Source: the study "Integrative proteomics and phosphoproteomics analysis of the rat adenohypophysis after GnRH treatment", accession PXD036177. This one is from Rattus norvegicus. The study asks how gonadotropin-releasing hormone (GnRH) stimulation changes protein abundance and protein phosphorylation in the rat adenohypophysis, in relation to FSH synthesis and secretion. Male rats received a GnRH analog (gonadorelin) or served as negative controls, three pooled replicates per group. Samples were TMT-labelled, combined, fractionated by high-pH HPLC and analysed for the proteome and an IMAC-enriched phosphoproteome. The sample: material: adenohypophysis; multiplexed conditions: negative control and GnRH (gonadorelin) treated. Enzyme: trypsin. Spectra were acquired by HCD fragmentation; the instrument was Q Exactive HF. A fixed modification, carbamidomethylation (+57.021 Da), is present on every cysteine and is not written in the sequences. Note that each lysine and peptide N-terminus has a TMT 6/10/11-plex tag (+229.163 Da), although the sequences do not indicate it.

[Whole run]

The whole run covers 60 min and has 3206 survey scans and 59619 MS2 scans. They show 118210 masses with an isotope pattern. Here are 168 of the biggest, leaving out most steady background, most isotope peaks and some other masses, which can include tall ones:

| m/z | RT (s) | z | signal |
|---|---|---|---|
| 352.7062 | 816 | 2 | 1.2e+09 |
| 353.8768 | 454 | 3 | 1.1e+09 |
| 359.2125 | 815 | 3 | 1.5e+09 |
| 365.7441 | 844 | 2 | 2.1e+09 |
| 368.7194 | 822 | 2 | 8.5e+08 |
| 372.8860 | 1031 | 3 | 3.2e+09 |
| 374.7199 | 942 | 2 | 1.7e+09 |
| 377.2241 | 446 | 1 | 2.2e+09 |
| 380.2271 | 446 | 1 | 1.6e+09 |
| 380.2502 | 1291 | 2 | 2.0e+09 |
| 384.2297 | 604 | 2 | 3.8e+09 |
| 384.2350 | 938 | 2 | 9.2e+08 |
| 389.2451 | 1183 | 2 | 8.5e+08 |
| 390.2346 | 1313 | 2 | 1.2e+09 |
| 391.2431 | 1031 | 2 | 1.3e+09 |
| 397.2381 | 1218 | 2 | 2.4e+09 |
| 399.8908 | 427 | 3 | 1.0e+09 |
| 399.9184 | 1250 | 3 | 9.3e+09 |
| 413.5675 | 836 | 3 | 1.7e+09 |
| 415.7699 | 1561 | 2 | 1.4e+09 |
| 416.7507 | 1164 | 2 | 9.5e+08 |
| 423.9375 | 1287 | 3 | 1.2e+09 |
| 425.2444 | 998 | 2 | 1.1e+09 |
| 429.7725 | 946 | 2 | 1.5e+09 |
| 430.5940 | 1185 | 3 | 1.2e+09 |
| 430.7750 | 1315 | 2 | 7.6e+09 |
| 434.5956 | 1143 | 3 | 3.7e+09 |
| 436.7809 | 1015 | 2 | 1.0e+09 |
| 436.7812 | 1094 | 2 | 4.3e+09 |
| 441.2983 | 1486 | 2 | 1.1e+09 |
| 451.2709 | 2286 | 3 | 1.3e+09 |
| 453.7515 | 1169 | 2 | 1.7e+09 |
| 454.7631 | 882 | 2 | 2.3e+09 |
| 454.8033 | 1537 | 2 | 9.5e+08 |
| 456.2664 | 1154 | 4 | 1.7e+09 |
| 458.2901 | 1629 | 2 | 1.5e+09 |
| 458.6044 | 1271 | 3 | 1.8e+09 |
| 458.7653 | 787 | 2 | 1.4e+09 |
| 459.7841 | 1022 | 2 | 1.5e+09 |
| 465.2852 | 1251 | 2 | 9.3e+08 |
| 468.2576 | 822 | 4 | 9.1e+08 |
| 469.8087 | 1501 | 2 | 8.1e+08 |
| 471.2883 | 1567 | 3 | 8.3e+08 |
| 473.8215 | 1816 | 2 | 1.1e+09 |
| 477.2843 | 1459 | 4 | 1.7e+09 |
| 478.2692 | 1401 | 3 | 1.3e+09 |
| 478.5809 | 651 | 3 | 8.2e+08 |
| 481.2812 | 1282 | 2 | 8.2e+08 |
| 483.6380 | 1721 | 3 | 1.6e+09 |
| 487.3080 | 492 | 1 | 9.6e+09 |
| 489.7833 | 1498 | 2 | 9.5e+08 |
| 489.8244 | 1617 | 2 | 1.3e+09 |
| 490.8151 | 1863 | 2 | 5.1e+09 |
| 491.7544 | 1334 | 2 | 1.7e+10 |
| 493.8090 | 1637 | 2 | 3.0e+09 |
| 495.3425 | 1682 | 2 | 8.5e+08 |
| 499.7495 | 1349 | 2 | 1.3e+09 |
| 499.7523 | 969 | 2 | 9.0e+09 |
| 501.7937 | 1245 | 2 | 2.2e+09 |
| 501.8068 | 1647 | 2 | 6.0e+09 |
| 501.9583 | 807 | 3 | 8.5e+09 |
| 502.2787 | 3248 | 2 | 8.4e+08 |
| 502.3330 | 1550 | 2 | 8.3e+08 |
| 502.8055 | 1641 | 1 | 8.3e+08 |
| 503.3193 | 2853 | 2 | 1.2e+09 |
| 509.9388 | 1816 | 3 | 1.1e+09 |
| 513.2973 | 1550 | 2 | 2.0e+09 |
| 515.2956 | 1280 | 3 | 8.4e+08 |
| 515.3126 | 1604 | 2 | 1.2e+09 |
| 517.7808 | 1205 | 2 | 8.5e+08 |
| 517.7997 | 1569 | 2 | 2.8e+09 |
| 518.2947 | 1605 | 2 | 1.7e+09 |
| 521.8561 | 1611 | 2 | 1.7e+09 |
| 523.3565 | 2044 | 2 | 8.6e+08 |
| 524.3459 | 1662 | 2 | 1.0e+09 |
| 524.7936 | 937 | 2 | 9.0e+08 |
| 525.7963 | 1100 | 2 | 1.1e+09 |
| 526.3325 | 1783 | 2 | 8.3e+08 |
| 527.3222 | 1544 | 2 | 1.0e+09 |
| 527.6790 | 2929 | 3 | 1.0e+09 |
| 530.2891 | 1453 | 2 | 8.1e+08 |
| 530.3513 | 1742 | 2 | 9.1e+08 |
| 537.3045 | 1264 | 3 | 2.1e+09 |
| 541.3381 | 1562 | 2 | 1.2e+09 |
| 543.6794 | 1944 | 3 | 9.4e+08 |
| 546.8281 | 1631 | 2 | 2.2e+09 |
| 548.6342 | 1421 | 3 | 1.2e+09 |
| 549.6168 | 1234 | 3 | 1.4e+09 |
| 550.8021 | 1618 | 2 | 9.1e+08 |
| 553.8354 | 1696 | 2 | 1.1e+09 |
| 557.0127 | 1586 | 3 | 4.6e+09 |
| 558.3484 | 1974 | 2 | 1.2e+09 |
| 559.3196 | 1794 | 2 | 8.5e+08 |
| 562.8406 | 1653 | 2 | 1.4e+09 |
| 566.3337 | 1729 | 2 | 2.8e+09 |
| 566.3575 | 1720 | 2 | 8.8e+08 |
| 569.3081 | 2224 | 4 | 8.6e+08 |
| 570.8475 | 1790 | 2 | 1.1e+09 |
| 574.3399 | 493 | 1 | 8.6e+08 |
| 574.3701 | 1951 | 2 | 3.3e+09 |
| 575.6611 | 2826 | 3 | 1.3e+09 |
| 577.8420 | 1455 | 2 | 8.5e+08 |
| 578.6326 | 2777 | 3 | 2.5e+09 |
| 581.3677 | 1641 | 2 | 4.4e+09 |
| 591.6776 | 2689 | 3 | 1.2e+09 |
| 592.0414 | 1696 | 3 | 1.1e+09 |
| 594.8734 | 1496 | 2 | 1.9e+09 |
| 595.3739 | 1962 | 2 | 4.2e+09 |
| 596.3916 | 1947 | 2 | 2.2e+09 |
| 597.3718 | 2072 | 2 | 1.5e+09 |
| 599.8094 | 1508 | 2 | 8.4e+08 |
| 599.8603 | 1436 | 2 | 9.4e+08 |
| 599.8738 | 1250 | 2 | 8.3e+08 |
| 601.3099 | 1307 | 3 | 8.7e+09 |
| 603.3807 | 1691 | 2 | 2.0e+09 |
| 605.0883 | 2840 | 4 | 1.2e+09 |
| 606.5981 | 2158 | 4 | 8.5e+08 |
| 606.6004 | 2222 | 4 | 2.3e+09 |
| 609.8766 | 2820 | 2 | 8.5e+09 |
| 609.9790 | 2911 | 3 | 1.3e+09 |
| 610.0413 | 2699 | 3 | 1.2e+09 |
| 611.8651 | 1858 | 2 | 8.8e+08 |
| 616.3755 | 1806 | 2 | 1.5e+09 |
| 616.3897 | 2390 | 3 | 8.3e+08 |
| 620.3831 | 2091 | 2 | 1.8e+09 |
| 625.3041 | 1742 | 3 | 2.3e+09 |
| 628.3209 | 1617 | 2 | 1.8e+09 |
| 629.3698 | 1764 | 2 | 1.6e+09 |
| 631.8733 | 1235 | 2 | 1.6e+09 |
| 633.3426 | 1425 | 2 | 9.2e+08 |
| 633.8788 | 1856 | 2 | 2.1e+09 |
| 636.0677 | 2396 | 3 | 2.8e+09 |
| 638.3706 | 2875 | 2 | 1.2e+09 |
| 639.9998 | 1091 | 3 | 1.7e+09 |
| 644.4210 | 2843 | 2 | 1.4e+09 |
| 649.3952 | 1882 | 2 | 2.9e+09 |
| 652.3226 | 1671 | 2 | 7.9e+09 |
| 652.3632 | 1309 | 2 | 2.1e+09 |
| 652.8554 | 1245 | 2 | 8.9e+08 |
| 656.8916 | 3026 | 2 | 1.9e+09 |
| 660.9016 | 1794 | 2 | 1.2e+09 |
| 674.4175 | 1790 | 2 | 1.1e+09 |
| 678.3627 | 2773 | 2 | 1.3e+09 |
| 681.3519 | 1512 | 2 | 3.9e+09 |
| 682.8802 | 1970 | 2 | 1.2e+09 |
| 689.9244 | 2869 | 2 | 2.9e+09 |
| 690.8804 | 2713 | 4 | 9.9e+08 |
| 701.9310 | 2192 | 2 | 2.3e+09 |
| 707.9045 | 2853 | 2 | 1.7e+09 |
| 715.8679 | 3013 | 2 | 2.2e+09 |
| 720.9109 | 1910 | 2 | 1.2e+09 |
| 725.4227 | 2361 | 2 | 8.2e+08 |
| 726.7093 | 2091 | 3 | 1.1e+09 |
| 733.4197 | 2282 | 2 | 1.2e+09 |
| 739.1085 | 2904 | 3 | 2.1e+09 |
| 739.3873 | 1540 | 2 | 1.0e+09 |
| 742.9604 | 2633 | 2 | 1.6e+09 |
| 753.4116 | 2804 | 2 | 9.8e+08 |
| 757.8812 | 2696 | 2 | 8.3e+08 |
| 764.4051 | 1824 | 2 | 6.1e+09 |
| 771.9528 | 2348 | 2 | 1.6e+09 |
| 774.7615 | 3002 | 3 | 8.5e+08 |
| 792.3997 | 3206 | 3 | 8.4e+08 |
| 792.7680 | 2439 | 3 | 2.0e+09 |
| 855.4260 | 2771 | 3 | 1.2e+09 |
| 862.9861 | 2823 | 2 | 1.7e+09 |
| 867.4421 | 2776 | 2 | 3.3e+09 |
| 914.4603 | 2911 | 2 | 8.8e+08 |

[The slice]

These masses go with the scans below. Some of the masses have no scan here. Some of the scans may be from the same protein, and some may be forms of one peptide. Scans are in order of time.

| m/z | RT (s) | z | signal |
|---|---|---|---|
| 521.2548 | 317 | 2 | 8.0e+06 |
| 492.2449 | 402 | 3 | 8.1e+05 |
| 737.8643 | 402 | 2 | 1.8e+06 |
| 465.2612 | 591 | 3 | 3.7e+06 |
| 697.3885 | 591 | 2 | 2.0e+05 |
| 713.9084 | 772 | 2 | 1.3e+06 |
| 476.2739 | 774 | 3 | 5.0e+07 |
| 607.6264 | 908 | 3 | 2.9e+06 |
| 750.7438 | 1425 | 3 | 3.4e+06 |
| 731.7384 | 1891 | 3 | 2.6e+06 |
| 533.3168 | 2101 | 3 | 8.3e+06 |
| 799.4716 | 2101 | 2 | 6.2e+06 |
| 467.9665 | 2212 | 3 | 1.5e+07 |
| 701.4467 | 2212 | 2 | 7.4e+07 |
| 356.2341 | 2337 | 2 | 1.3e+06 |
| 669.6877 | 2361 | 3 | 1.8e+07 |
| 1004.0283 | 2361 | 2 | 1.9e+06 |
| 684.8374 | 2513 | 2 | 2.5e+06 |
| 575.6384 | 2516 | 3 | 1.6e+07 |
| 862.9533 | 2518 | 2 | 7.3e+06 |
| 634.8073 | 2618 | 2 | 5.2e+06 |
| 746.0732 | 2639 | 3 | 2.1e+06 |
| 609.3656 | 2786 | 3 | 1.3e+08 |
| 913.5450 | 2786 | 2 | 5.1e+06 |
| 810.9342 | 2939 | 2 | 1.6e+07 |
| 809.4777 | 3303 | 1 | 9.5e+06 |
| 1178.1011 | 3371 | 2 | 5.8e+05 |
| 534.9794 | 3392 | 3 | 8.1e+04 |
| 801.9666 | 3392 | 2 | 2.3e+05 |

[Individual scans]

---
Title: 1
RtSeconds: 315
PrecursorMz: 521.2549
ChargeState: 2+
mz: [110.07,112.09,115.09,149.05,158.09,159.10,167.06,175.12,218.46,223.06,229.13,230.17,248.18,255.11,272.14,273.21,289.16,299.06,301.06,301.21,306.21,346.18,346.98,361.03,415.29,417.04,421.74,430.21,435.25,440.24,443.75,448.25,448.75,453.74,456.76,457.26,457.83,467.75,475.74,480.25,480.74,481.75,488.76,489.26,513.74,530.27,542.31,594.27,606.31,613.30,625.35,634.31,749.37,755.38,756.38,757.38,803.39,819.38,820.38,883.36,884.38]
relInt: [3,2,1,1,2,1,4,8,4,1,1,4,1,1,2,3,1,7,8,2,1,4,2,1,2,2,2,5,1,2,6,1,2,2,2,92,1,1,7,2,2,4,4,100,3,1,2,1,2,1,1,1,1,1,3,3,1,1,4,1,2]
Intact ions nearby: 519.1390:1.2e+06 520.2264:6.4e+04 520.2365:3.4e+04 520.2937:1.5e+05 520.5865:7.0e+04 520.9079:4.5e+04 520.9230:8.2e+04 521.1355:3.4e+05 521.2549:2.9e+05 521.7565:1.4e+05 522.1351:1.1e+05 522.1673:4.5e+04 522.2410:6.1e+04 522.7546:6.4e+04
Likeliest peptide: AM(ox)GTM(ox)NR
Confidence in the match: 90%
Source protein: Charged multivesicular body protein 2A (Chmp2a, A0A8I5ZY10)
Fragment ions:
175.12	y1
289.16	y2
594.27	y5
301.21	b1
448.25	b2
606.31	b4
158.09	y1-NH3
272.14	y2-NH3
530.27	y5-CH4SO
542.31	b4-CH4SO
803.39	b6-CH4SO
273.21	a1
489.26	prec-CH4SO++
112.09	immonium R-NH3
230.17	tag ion

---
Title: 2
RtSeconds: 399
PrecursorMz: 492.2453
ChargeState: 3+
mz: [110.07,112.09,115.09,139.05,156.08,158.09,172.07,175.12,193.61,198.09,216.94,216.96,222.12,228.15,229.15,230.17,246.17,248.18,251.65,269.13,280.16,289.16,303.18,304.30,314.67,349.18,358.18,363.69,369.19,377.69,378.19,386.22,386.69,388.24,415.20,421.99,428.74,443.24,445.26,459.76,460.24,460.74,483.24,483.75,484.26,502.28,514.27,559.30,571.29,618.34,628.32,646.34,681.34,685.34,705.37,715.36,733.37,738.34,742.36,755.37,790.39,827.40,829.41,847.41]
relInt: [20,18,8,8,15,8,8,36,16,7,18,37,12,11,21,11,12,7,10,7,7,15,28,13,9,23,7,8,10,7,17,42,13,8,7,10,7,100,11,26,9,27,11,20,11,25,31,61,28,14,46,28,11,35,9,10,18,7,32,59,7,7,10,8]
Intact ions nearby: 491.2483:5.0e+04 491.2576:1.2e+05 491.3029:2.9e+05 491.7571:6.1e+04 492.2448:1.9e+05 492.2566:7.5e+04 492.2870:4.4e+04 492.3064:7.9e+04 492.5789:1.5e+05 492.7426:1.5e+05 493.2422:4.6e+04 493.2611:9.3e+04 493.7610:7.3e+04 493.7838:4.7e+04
Likeliest peptide: TGGGGSSGGGGAGPGGR
Confidence in the match: 99%
Source protein: Protein PRRC2A (Prrc2a, Q6MG48)
Fragment ions:
175.12	y1
289.16	y3
386.22	y4
193.61	y4++
443.24	y5
222.12	y5++
514.27	y6
571.29	y7
628.32	y8
314.67	y8++
685.34	y9
742.36	y10
415.20	y11++
388.24	b2
445.26	b3
502.28	b4
559.30	b5
646.34	b6
733.37	b7
790.39	b8
847.41	b9
158.09	y1-NH3
369.19	y4-NH3
715.36	b7-H2O
829.41	b9-H2O
618.34	a6
705.37	a7
172.07	int GGG
269.13	int GPGG
112.09	immonium R-NH3
230.17	tag ion

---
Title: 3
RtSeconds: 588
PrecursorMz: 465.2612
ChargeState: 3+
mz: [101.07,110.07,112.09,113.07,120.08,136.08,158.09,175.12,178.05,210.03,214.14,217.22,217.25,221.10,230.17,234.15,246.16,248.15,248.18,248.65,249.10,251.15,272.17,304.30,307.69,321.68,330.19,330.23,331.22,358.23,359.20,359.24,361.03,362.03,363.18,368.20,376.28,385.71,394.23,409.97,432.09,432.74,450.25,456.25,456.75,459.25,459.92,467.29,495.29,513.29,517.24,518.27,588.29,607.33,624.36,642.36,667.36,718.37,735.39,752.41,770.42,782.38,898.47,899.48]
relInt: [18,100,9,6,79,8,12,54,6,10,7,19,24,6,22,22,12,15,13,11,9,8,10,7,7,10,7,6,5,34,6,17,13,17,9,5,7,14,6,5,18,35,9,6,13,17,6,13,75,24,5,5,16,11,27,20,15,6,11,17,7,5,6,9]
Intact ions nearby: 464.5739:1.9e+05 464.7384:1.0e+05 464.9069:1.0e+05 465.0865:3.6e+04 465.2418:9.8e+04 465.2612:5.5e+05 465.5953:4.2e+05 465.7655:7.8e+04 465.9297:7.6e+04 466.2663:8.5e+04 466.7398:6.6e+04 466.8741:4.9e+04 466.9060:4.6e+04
Likeliest peptide: QHFQQHLAR
Confidence in the match: 99%
Source protein: Deubiquitinating protein VCPIP1 (Vcpip1, Q8CF97)
Fragment ions:
175.12	y1
246.16	y2
359.24	y3
248.65	y4++
624.36	y5
752.41	y6
899.48	y7
450.25	y7++
358.23	b1
495.29	b2
248.15	b2++
642.36	b3
321.68	b3++
770.42	b4
385.71	b4++
898.47	b5
518.27	b6++
158.09	y1-NH3
607.33	y5-NH3
735.39	y6-NH3
368.20	y6-NH3++
330.23	a1
467.29	a2
251.15	int HL
101.07	immonium Q
110.07	immonium H
112.09	immonium R-NH3
120.08	immonium F
230.17	tag ion
Likely interfering peptide: EPGPGHEHFR (3+, m/z 464.57): y3 459.25, b3 513.29, y4 588.29, b5 667.36

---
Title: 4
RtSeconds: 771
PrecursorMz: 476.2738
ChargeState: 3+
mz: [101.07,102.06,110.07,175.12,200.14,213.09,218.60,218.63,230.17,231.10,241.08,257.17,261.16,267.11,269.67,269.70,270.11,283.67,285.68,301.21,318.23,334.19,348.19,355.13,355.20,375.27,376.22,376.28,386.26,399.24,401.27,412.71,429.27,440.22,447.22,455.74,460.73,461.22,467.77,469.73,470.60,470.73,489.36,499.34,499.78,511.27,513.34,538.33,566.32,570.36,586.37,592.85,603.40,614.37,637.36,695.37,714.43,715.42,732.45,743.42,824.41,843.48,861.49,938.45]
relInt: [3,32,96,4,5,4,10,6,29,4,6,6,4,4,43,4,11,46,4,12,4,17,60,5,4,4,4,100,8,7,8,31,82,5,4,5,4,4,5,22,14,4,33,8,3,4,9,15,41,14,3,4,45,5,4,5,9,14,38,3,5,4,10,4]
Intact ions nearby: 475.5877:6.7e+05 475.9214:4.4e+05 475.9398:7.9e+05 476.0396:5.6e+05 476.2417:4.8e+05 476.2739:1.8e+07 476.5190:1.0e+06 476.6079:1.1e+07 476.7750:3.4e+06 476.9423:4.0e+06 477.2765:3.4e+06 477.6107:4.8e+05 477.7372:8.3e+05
Likeliest peptide: AQHEENIK
Confidence in the match: 99%
Source protein: Protein GOLM2 (Golm2, D3ZW58)
Fragment ions:
376.28	y1
489.36	y2
603.40	y3
732.45	y4
861.49	y5
499.78	y6++
301.21	b1
429.27	b2
566.32	b3
283.67	b3++
695.37	b4
348.19	b4++
824.41	b5
412.71	b5++
469.73	b6++
714.43	y4-H2O
715.42	y4-NH3
843.48	y5-H2O
460.73	b6-H2O++
461.22	b6-NH3++
401.27	a2
538.33	a3
470.60	prec-NH3+++
267.11	int HE
101.07	immonium Q
102.06	immonium E
110.07	immonium H
230.17	tag ion

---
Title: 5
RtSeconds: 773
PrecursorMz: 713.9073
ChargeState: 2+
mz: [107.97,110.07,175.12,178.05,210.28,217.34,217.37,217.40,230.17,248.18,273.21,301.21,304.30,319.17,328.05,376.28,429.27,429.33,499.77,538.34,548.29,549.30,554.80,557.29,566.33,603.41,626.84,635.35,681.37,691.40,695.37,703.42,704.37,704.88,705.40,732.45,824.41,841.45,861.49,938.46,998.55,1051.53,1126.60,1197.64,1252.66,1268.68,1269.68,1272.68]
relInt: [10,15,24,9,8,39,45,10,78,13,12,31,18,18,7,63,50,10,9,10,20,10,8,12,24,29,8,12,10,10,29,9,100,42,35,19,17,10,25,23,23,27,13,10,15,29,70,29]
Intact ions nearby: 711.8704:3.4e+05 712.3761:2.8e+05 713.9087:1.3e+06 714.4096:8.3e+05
The same neutral mass as scan 4, in a different charge state and at about the same time. The peaks in common include that scan's b3, b4, b5, y1, y3, y4, y5 and y6++.
Likeliest peptide: AQHEENIK
Confidence in the match: 99%
Source protein: Protein GOLM2 (Golm2, D3ZW58)
Fragment ions:
376.28	y1
603.41	y3
732.45	y4
861.49	y5
998.55	y6
499.77	y6++
1126.60	y7
301.21	b1
429.27	b2
566.33	b3
695.37	b4
824.41	b5
938.46	b6
1051.53	b7
554.80	y7-H2O++
549.30	b3-NH3
273.21	a1
538.34	a3
705.40	prec-NH3++
110.07	immonium H
230.17	tag ion

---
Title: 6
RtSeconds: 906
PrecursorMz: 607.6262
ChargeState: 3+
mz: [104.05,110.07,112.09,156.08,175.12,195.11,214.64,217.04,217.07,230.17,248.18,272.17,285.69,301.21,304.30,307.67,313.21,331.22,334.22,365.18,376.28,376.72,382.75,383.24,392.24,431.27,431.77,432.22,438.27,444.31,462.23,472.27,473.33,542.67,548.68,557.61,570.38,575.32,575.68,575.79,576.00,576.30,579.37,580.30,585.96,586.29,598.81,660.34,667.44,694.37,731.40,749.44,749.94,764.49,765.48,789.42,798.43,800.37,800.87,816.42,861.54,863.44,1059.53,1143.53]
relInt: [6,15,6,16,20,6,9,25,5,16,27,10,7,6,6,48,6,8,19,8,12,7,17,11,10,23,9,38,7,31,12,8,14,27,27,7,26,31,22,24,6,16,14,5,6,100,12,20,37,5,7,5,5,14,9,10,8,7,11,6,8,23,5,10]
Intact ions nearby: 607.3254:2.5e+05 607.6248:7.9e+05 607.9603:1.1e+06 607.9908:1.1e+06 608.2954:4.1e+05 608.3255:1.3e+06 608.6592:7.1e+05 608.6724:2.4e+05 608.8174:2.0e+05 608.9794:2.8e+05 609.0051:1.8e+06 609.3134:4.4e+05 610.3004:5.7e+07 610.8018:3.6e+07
Likeliest peptide: AGNMGVGM(ox)EDGERPR
Confidence in the match: 98%
Source protein: Protein PRRC2A (Prrc2a, Q6MG48)
Fragment ions:
175.12	y1
272.17	y2
214.64	y3++
307.67	y5++
365.18	y6++
301.21	b1
472.27	b3
660.34	b5
816.42	b7
1143.53	y10-H2O
586.29	b4-NH3
104.05	immonium M
112.09	immonium R-NH3
230.17	tag ion

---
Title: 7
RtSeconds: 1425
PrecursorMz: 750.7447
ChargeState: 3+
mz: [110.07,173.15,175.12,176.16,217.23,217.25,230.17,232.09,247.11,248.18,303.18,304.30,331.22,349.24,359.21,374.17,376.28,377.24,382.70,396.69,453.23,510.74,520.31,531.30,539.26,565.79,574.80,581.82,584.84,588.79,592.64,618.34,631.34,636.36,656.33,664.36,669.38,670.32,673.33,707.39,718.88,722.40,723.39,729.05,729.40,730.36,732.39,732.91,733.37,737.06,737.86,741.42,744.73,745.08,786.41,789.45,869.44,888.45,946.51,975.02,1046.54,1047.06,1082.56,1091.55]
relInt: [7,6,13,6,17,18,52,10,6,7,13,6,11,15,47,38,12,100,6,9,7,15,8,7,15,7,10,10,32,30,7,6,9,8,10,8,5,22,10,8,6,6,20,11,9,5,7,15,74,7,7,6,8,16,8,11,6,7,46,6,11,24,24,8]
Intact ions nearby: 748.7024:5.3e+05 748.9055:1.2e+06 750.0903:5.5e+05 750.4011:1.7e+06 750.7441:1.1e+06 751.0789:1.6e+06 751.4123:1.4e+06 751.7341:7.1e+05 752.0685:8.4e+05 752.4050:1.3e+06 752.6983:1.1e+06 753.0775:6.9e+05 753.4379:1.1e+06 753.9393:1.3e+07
Likeliest peptide: EPPKEEPAQLSGPEAGR
Confidence in the match: 90%
Source protein: Protein PRRC2A (Prrc2a, Q6MG48)
Fragment ions:
175.12	y1
303.18	y3
673.33	y7
786.41	y8
1082.56	y11
946.51	y16++
631.34	y16+++
359.21	b1
520.31	b5++
584.84	b6++
732.91	b9++
789.45	b10++
331.22	a1
230.17	tag ion

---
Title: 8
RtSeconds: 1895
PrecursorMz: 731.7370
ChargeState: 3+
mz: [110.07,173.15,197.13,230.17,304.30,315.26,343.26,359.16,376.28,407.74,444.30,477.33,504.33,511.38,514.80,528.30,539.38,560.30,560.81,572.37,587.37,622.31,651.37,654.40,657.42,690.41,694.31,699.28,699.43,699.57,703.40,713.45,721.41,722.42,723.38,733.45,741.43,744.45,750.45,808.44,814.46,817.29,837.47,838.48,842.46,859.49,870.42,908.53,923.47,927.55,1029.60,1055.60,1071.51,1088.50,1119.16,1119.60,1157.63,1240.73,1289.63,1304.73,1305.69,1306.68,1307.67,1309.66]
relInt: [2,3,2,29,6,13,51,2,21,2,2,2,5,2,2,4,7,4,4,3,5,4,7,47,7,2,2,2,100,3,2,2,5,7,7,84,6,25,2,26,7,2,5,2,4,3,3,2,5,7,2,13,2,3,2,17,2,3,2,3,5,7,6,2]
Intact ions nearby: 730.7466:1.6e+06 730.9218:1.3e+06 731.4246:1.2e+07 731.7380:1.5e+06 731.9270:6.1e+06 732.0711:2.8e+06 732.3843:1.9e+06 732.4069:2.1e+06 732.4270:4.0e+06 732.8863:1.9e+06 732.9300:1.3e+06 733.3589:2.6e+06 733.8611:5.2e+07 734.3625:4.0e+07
Likeliest peptide: TIQQNITEQASVM(ox)QK
Confidence in the match: 90%
Source protein: Deubiquitinating protein VCPIP1 (Vcpip1, Q8CF97)
Fragment ions:
376.28	y1
504.33	y2
651.37	y3
837.47	y5
444.30	b2
572.37	b3
814.46	b5
927.55	b6
1157.63	b8
587.37	y3-CH4SO
923.47	y14-NH3++
230.17	tag ion

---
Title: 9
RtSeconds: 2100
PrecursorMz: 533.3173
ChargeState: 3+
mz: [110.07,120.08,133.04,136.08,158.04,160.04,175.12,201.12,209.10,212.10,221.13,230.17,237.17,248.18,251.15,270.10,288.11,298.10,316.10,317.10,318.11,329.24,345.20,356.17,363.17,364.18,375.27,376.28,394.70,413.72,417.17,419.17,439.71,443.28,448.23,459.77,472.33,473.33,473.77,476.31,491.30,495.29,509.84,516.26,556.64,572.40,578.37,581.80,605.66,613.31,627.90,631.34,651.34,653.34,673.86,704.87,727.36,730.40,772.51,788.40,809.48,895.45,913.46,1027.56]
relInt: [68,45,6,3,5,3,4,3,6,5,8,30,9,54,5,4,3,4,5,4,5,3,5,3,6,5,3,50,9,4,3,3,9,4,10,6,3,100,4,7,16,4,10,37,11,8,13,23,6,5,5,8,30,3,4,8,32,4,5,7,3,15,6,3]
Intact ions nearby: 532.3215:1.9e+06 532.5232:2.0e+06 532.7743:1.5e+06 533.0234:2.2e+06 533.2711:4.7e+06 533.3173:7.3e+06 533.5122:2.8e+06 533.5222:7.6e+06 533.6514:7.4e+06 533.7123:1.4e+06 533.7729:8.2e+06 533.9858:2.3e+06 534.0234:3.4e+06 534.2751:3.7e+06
Likeliest peptide: GNDPNVSLVPK
Confidence in the match: 99%
Source protein: Protein PRRC2A (Prrc2a, Q6MG48)
Fragment ions:
376.28	y1
473.33	y2
237.17	y2++
572.40	y3
772.51	y5
516.26	b3
613.31	b4
727.36	b5
913.46	b7
895.45	b7-H2O
230.17	tag ion

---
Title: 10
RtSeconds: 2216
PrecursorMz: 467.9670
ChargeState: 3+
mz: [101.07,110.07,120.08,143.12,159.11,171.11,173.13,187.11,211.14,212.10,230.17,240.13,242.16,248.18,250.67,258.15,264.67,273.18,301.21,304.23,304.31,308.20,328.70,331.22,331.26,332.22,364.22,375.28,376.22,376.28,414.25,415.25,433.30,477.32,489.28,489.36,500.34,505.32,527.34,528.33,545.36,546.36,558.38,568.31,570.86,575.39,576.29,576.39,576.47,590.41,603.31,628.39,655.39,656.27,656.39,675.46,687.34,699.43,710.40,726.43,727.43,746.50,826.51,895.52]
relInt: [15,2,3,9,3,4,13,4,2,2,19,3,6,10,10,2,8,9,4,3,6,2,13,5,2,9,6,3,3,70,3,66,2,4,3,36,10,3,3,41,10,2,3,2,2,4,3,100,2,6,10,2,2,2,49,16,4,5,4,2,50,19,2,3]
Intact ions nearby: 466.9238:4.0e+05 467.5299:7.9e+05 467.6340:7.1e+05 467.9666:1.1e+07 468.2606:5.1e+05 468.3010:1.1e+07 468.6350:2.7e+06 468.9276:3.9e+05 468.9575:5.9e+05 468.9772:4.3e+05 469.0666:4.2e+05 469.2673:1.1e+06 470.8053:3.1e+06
Likeliest peptide: ANIQAVSLK
Confidence in the match: 99%
Source protein: Charged multivesicular body protein 2A (Chmp2a, A0A8I5ZY10)
Fragment ions:
376.28	y1
489.36	y2
576.39	y3
675.46	y4
746.50	y5
301.21	b1
415.25	b2
528.33	b3
656.39	b4
727.43	b5
558.38	y3-H2O
710.40	b5-NH3
895.52	b7-H2O
500.34	a3
699.43	a5
143.12	int AV-CO
159.11	int VS-CO
171.11	int AV
187.11	int VS
240.13	int AVS-H2O
258.15	int AVS
101.07	immonium Q
230.17	tag ion

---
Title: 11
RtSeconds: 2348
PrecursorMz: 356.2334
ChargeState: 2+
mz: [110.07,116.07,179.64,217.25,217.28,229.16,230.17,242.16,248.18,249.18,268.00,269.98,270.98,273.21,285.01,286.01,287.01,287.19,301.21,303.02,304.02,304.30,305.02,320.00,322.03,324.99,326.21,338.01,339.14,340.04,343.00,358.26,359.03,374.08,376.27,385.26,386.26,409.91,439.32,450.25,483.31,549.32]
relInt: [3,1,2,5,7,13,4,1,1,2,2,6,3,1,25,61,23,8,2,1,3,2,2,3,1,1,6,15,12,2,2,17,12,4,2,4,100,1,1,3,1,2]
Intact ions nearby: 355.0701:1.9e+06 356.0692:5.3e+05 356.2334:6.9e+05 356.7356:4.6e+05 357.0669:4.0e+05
Likeliest peptide: unassigned

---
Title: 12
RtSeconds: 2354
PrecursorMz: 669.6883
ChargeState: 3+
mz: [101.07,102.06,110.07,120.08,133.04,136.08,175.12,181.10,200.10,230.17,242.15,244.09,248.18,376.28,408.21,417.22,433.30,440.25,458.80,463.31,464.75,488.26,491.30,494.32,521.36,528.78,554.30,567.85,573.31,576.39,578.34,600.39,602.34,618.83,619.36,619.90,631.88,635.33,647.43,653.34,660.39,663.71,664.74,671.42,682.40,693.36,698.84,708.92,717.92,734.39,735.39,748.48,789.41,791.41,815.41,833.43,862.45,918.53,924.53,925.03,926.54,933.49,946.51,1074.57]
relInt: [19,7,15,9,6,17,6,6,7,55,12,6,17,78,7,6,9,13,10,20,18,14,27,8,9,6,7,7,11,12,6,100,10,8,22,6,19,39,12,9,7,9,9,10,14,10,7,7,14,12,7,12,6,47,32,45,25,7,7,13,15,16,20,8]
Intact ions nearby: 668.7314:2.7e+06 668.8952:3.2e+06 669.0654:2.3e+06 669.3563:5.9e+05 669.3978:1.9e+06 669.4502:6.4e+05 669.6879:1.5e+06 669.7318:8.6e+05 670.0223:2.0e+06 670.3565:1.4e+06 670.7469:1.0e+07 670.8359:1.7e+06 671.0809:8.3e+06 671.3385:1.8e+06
Likeliest peptide: EEFPTLQAAGDQDK
Confidence in the match: 99%
Source protein: Protein PRRC2A (Prrc2a, Q6MG48)
Fragment ions:
376.28	y1
491.30	y2
619.36	y3
734.39	y4
791.41	y5
862.45	y6
933.49	y7
488.26	b2
635.33	b3
833.43	b5
946.51	b6
1074.57	b7
602.34	y3-NH3
815.41	b5-H2O
200.10	int AAG
244.09	int AGD
440.25	int PTLQ
101.07	immonium Q
102.06	immonium E
120.08	immonium F
230.17	tag ion

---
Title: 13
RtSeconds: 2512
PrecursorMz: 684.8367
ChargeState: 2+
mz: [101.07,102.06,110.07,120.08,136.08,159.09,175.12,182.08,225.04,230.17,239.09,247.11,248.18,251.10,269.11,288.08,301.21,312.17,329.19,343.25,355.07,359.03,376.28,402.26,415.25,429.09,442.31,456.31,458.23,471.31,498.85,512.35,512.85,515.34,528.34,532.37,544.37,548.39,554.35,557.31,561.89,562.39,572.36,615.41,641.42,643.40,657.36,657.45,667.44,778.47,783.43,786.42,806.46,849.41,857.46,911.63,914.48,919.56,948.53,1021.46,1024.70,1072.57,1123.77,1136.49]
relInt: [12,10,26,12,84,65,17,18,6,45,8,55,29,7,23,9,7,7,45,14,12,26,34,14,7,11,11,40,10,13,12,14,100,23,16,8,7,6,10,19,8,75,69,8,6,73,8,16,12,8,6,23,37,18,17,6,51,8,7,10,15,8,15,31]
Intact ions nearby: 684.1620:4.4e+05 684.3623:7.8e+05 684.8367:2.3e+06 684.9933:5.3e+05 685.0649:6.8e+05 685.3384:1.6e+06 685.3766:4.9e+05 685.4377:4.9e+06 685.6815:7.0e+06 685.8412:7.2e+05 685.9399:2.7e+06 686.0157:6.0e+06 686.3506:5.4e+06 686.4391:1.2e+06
Likeliest peptide: GQIEEAGWSY
Confidence in the match: 90%
Source protein: ATP-dependent 6-phosphofructokinase, muscle type (Pfkm, P47858)
Fragment ions:
182.08	y1
269.11	y2
415.25	b2
528.34	b3
786.42	b5
857.46	b6
914.48	b7
251.10	y2-H2O
101.07	immonium Q
102.06	immonium E
136.08	immonium Y
159.09	immonium W
230.17	tag ion

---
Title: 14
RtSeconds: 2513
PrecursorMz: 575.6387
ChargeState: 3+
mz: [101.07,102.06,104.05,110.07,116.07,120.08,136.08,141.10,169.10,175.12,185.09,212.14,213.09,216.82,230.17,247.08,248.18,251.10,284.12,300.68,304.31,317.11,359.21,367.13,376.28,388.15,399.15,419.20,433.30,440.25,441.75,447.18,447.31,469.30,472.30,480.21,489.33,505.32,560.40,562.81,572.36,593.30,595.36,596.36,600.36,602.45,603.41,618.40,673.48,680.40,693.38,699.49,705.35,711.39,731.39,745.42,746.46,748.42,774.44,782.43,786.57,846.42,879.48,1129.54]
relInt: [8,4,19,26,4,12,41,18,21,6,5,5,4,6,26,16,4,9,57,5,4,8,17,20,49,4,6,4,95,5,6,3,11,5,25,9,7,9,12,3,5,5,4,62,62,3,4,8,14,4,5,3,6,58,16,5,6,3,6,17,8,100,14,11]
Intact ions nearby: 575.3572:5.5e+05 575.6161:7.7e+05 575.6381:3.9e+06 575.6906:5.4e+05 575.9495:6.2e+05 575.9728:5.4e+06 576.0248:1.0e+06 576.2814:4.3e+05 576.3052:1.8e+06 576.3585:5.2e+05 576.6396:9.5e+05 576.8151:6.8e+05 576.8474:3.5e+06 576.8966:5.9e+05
Likeliest peptide: ELQMDPADYGK
Confidence in the match: 99%
Source protein: Protein GOLM2 (Golm2, D3ZW58)
Fragment ions:
376.28	y1
433.30	y2
596.36	y3
711.39	y4
782.43	y5
879.48	y6
440.25	y6++
359.21	b1
472.30	b2
600.36	b3
731.39	b4
846.42	b5
1129.54	b8
693.38	y4-H2O
572.36	a3
141.10	int PA-CO
169.10	int PA
185.09	int DP-CO
213.09	int DP
247.08	int MD
284.12	int DPA
399.15	int DPAD
101.07	immonium Q
102.06	immonium E
104.05	immonium M
136.08	immonium Y
230.17	tag ion

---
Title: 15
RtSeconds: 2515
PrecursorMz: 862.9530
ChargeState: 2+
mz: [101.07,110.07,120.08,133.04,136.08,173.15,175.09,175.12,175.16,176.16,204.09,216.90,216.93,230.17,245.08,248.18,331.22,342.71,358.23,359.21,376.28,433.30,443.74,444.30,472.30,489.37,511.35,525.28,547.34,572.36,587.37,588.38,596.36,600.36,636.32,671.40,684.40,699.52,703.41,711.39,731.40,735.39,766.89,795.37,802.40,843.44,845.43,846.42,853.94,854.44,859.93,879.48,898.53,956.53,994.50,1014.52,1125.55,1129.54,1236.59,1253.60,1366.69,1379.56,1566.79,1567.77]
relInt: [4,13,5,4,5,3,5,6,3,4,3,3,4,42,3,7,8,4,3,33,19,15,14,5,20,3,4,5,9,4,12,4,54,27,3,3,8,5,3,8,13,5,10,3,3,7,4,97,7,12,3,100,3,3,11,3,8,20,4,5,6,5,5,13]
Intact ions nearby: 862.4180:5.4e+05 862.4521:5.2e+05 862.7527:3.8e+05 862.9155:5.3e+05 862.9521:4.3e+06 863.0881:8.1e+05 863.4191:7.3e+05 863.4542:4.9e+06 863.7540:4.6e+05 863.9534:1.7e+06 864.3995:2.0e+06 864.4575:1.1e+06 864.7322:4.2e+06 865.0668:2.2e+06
The same neutral mass as scan 14, at another charge and at about the same time. Recurring here: that scan's b4, b5, b8, y1, y2, y3, y4 and y6.
Likeliest peptide: ELQMDPADYGK
Confidence in the match: 99%
Source protein: Protein GOLM2 (Golm2, D3ZW58)
Fragment ions:
376.28	y1
433.30	y2
596.36	y3
711.39	y4
879.48	y6
994.50	y7
1125.55	y8
1253.60	y9
1366.69	y10
359.21	b1
472.30	b2
600.36	b3
731.40	b4
846.42	b5
1014.52	b7
1129.54	b8
331.22	a1
444.30	a2
572.36	a3
853.94	prec-H2O++
854.44	prec-NH3++
101.07	immonium Q
136.08	immonium Y
230.17	tag ion

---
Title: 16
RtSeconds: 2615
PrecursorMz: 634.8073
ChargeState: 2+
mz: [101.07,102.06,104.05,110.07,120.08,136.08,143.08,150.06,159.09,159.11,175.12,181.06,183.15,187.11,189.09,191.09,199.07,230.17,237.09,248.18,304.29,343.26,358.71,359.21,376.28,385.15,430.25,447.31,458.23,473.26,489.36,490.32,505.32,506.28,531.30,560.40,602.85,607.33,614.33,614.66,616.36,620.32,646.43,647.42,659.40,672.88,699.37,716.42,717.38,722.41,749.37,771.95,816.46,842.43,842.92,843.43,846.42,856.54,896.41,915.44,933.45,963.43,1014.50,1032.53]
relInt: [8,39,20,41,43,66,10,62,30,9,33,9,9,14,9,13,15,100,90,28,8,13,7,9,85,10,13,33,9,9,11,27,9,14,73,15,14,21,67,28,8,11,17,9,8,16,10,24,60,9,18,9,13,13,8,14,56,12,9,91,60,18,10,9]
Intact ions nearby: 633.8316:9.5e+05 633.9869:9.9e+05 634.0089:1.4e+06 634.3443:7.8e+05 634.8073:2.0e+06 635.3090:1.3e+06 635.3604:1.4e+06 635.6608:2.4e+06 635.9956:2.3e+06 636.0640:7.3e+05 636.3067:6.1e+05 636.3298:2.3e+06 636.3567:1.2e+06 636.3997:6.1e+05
Likeliest peptide: EATWESVSM
Confidence in the match: 99%
Source protein: ATP-dependent 6-phosphofructokinase, muscle type (Pfkm, P47858)
Fragment ions:
150.06	y1
237.09	y2
359.21	b1
430.25	b2
531.30	b3
717.38	b4
846.42	b5
933.45	b6
1032.53	b7
699.37	b4-H2O
915.44	b6-H2O
102.06	immonium E
104.05	immonium M
159.09	immonium W
230.17	tag ion

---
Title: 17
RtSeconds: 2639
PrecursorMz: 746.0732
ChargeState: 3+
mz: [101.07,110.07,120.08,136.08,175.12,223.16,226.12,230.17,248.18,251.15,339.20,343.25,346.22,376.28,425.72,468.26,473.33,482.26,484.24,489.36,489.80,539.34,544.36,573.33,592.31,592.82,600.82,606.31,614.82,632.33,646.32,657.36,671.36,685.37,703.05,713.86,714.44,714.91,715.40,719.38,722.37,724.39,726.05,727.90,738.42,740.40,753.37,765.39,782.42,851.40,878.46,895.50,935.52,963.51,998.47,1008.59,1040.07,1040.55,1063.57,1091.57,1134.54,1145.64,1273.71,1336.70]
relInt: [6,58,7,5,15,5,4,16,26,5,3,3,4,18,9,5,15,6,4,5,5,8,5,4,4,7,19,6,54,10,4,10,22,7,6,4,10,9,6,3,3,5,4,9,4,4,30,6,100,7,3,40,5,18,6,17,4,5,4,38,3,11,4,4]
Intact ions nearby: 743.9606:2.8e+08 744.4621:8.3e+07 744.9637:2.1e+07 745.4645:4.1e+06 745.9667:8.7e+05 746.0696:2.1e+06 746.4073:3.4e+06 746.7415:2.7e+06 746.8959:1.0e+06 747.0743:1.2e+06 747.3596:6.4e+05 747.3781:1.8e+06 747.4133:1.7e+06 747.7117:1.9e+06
Likeliest peptide: Q(-nh3)NPSNPLQHIIPGPNLER
Confidence in the match: 15%
Other possibilities: QNPSN(-nh3)PLQHIIPGPNLER [10%]; QN(-nh3)PSNPLQHIIPGPNLER [10%]
The doubt is over which residue is modified.
Source protein: Protein GOLM2 (Golm2, D3ZW58), if the peptide is right
Fragment ions (top candidate):
175.12	y1
782.42	y7
895.50	y8
1008.59	y9
1145.64	y10
573.33	y10++
1273.71	y11
753.37	b5
963.51	b7
1091.57	b8
614.82	b9++
671.36	b10++
727.90	b11++
765.39	y7-NH3
606.31	b9-NH3++
935.52	a7
1063.57	a8
740.40	prec-NH3+++
223.16	int HI-CO
251.15	int HI
339.20	int PLQ
101.07	immonium Q
110.07	immonium H
230.17	tag ion

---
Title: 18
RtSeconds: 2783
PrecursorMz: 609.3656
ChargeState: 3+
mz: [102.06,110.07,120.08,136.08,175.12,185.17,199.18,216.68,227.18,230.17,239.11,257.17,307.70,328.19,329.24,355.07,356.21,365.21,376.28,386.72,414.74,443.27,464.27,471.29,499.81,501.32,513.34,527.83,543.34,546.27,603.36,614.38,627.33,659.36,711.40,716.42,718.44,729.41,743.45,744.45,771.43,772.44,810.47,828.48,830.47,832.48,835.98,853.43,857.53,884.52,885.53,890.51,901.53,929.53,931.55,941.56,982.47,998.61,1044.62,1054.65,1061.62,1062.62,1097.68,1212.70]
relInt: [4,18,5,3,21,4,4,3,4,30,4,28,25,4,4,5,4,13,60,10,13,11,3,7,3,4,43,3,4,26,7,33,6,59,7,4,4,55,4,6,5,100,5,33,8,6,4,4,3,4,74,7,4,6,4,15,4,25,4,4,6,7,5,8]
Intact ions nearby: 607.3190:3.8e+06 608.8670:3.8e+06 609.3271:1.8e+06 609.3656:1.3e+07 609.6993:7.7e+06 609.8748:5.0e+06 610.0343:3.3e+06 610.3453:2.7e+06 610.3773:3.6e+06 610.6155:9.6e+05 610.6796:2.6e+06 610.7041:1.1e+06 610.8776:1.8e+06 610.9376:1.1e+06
Likeliest peptide: NSDLLLLVDTHK
Confidence in the match: 99%
Source protein: Protein GOLM2 (Golm2, D3ZW58)
Fragment ions:
376.28	y1
513.34	y2
257.17	y2++
614.38	y3
307.70	y3++
729.41	y4
365.21	y4++
828.48	y5
414.74	y5++
941.56	y6
471.29	y6++
1054.65	y7
527.83	y7++
546.27	b3
659.36	b4
772.44	b5
885.53	b6
998.61	b7
1097.68	b8
1212.70	b9
711.40	y4-H2O
356.21	y4-H2O++
810.47	y5-H2O
744.45	a5
857.53	a6
603.36	prec-H2O+++
199.18	int LL-CO
227.18	int LL
239.11	int TH
328.19	int LVD
110.07	immonium H
230.17	tag ion
Likely interfering peptide: VFLENVIR (2+, m/z 609.87): y1 175.12, y4 501.32, b4 718.44, b5 832.48, y7 890.51, b6 931.55

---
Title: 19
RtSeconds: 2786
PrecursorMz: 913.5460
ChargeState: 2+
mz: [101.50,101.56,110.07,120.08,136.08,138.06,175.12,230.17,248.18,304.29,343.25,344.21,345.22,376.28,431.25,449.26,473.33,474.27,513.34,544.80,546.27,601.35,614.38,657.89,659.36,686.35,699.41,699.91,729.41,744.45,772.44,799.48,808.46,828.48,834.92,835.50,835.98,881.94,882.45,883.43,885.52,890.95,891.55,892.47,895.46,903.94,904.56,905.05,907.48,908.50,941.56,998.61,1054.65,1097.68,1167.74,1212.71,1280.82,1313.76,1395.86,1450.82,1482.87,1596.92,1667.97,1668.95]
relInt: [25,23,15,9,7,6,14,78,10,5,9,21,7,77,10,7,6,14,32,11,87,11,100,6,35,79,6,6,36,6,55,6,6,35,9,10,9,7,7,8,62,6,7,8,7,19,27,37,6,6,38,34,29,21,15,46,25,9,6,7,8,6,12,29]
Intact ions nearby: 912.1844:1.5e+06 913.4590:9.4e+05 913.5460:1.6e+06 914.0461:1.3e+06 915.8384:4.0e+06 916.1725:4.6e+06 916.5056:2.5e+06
The same neutral mass as scan 18, at another charge and at about the same time. Recurring here: scan 18's b9, y1, y2, y3, y4, y5, y6 and y7.
Likeliest peptide: NSDLLLLVDTHK
Confidence in the match: 99%
Source protein: Protein GOLM2 (Golm2, D3ZW58)
Fragment ions:
376.28	y1
513.34	y2
614.38	y3
729.41	y4
828.48	y5
941.56	y6
1054.65	y7
1167.74	y8
1280.82	y9
1482.87	y11
344.21	b1
431.25	b2
546.27	b3
659.36	b4
772.44	b5
885.52	b6
998.61	b7
1097.68	b8
1212.71	b9
1313.76	b10
1450.82	b11
744.45	a5
110.07	immonium H
230.17	tag ion

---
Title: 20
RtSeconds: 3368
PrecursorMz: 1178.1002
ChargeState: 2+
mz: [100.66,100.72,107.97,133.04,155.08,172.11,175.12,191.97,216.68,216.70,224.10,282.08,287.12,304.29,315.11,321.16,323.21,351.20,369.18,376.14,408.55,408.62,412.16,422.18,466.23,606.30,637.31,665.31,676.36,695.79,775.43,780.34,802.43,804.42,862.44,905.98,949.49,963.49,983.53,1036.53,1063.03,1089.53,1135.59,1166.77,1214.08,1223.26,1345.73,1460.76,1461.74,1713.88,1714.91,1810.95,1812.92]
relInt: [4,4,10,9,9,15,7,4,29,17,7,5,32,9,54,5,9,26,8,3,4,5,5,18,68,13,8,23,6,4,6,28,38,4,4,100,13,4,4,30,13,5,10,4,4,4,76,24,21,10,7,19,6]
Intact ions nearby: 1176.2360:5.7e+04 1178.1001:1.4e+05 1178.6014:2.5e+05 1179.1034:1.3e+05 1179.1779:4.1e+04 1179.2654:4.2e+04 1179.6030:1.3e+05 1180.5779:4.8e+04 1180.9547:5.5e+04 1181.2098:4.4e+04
Likeliest peptide: unassigned

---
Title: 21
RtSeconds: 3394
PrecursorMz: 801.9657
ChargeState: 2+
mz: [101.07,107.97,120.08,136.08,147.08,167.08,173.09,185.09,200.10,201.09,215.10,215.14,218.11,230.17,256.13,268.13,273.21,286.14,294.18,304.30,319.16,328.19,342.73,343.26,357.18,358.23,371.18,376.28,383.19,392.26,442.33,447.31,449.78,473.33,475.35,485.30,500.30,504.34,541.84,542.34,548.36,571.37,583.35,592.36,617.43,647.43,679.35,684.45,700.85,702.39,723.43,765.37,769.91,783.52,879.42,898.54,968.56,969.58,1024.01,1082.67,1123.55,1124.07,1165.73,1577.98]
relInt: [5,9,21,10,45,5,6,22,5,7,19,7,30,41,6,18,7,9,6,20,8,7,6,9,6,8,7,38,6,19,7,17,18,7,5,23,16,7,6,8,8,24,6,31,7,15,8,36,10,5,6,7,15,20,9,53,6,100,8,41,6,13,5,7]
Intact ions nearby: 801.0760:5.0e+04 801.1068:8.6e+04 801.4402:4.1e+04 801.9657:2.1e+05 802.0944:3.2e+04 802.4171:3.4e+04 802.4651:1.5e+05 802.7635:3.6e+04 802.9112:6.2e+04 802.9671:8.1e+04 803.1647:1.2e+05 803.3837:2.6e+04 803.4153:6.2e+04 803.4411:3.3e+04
Likeliest peptide: IVEIVDAITTTAQ
Confidence in the match: 99%
Source protein: ATP-dependent 6-phosphofructokinase, muscle type (Pfkm, P47858)
Fragment ions:
147.08	y1
218.11	y2
319.16	y3
343.26	b1
442.33	b2
571.37	b3
684.45	b4
783.52	b5
898.54	b6
969.58	b7
1082.67	b8
200.10	y2-H2O
201.09	y2-NH3
286.14	int VDA
328.19	int IVD
101.07	immonium Q
230.17	tag ion

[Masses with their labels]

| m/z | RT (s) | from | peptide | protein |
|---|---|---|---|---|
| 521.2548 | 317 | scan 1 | AM(ox)GTM(ox)NR | Chmp2a |
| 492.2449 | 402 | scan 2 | TGGGGSSGGGGAGPGGR | Prrc2a |
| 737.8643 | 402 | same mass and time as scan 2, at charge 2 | TGGGGSSGGGGAGPGGR | Prrc2a |
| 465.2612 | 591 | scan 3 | QHFQQHLAR | Vcpip1 |
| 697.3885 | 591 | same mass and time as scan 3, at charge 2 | QHFQQHLAR | Vcpip1 |
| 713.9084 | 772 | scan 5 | AQHEENIK | Golm2 |
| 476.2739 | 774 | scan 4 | AQHEENIK | Golm2 |
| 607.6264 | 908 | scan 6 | AGNMGVGM(ox)EDGERPR | Prrc2a |
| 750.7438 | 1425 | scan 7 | EPPKEEPAQLSGPEAGR | Prrc2a |
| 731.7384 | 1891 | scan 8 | TIQQNITEQASVM(ox)QK | Vcpip1 |
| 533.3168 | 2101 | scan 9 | GNDPNVSLVPK | Prrc2a |
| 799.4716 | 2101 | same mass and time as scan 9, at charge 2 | GNDPNVSLVPK | Prrc2a |
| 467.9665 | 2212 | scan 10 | ANIQAVSLK | Chmp2a |
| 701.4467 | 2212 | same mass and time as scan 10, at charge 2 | ANIQAVSLK | Chmp2a |
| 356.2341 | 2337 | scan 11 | unknown | - |
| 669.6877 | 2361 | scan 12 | EEFPTLQAAGDQDK | Prrc2a |
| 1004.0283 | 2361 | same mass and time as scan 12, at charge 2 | EEFPTLQAAGDQDK | Prrc2a |
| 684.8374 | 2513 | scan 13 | GQIEEAGWSY | Pfkm |
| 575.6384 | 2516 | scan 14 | ELQMDPADYGK | Golm2 |
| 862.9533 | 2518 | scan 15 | ELQMDPADYGK | Golm2 |
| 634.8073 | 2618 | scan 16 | EATWESVSM | Pfkm |
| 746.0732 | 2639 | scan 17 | Q(-nh3)NPSNPLQHIIPGPNLER (only a guess) | Golm2, if the peptide is right |
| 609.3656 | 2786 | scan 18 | NSDLLLLVDTHK | Golm2 |
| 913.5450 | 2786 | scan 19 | NSDLLLLVDTHK | Golm2 |
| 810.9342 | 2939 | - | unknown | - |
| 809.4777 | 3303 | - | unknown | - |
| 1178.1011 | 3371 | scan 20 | unknown | - |
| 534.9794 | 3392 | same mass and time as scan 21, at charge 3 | IVEIVDAITTTAQ | Pfkm |
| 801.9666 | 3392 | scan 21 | IVEIVDAITTTAQ | Pfkm |

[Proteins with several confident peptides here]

- Scans 1 and 10: 2 peptides of Charged multivesicular body protein 2A (Chmp2a, A0A8I5ZY10). These scans cover residues 81-89 and 109-115 of its 247 residues.
- Scans 2, 6, 7, 9 and 12: 5 peptides of Protein PRRC2A (Prrc2a, Q6MG48). These scans cover residues 71-81, 168-181, 888-904, 1227-1241 and 1406-1422 of its 2161 residues.
- Scans 3 and 8: 2 peptides of Deubiquitinating protein VCPIP1 (Vcpip1, Q8CF97). These scans cover residues 243-251 and 714-728 of its 1221 residues.
- Scans 4, 5, 14, 15, 18 and 19: 3 peptides of Protein GOLM2 (Golm2, D3ZW58). These scans cover residues 67-78, 174-181 and 418-428 of its 435 residues. Scan 17 may belong here too.
- Scans 13, 16 and 21: 3 peptides of ATP-dependent 6-phosphofructokinase, muscle type (Pfkm, P47858). These scans cover residues 67-75, 185-197 and 446-455 of its 780 residues.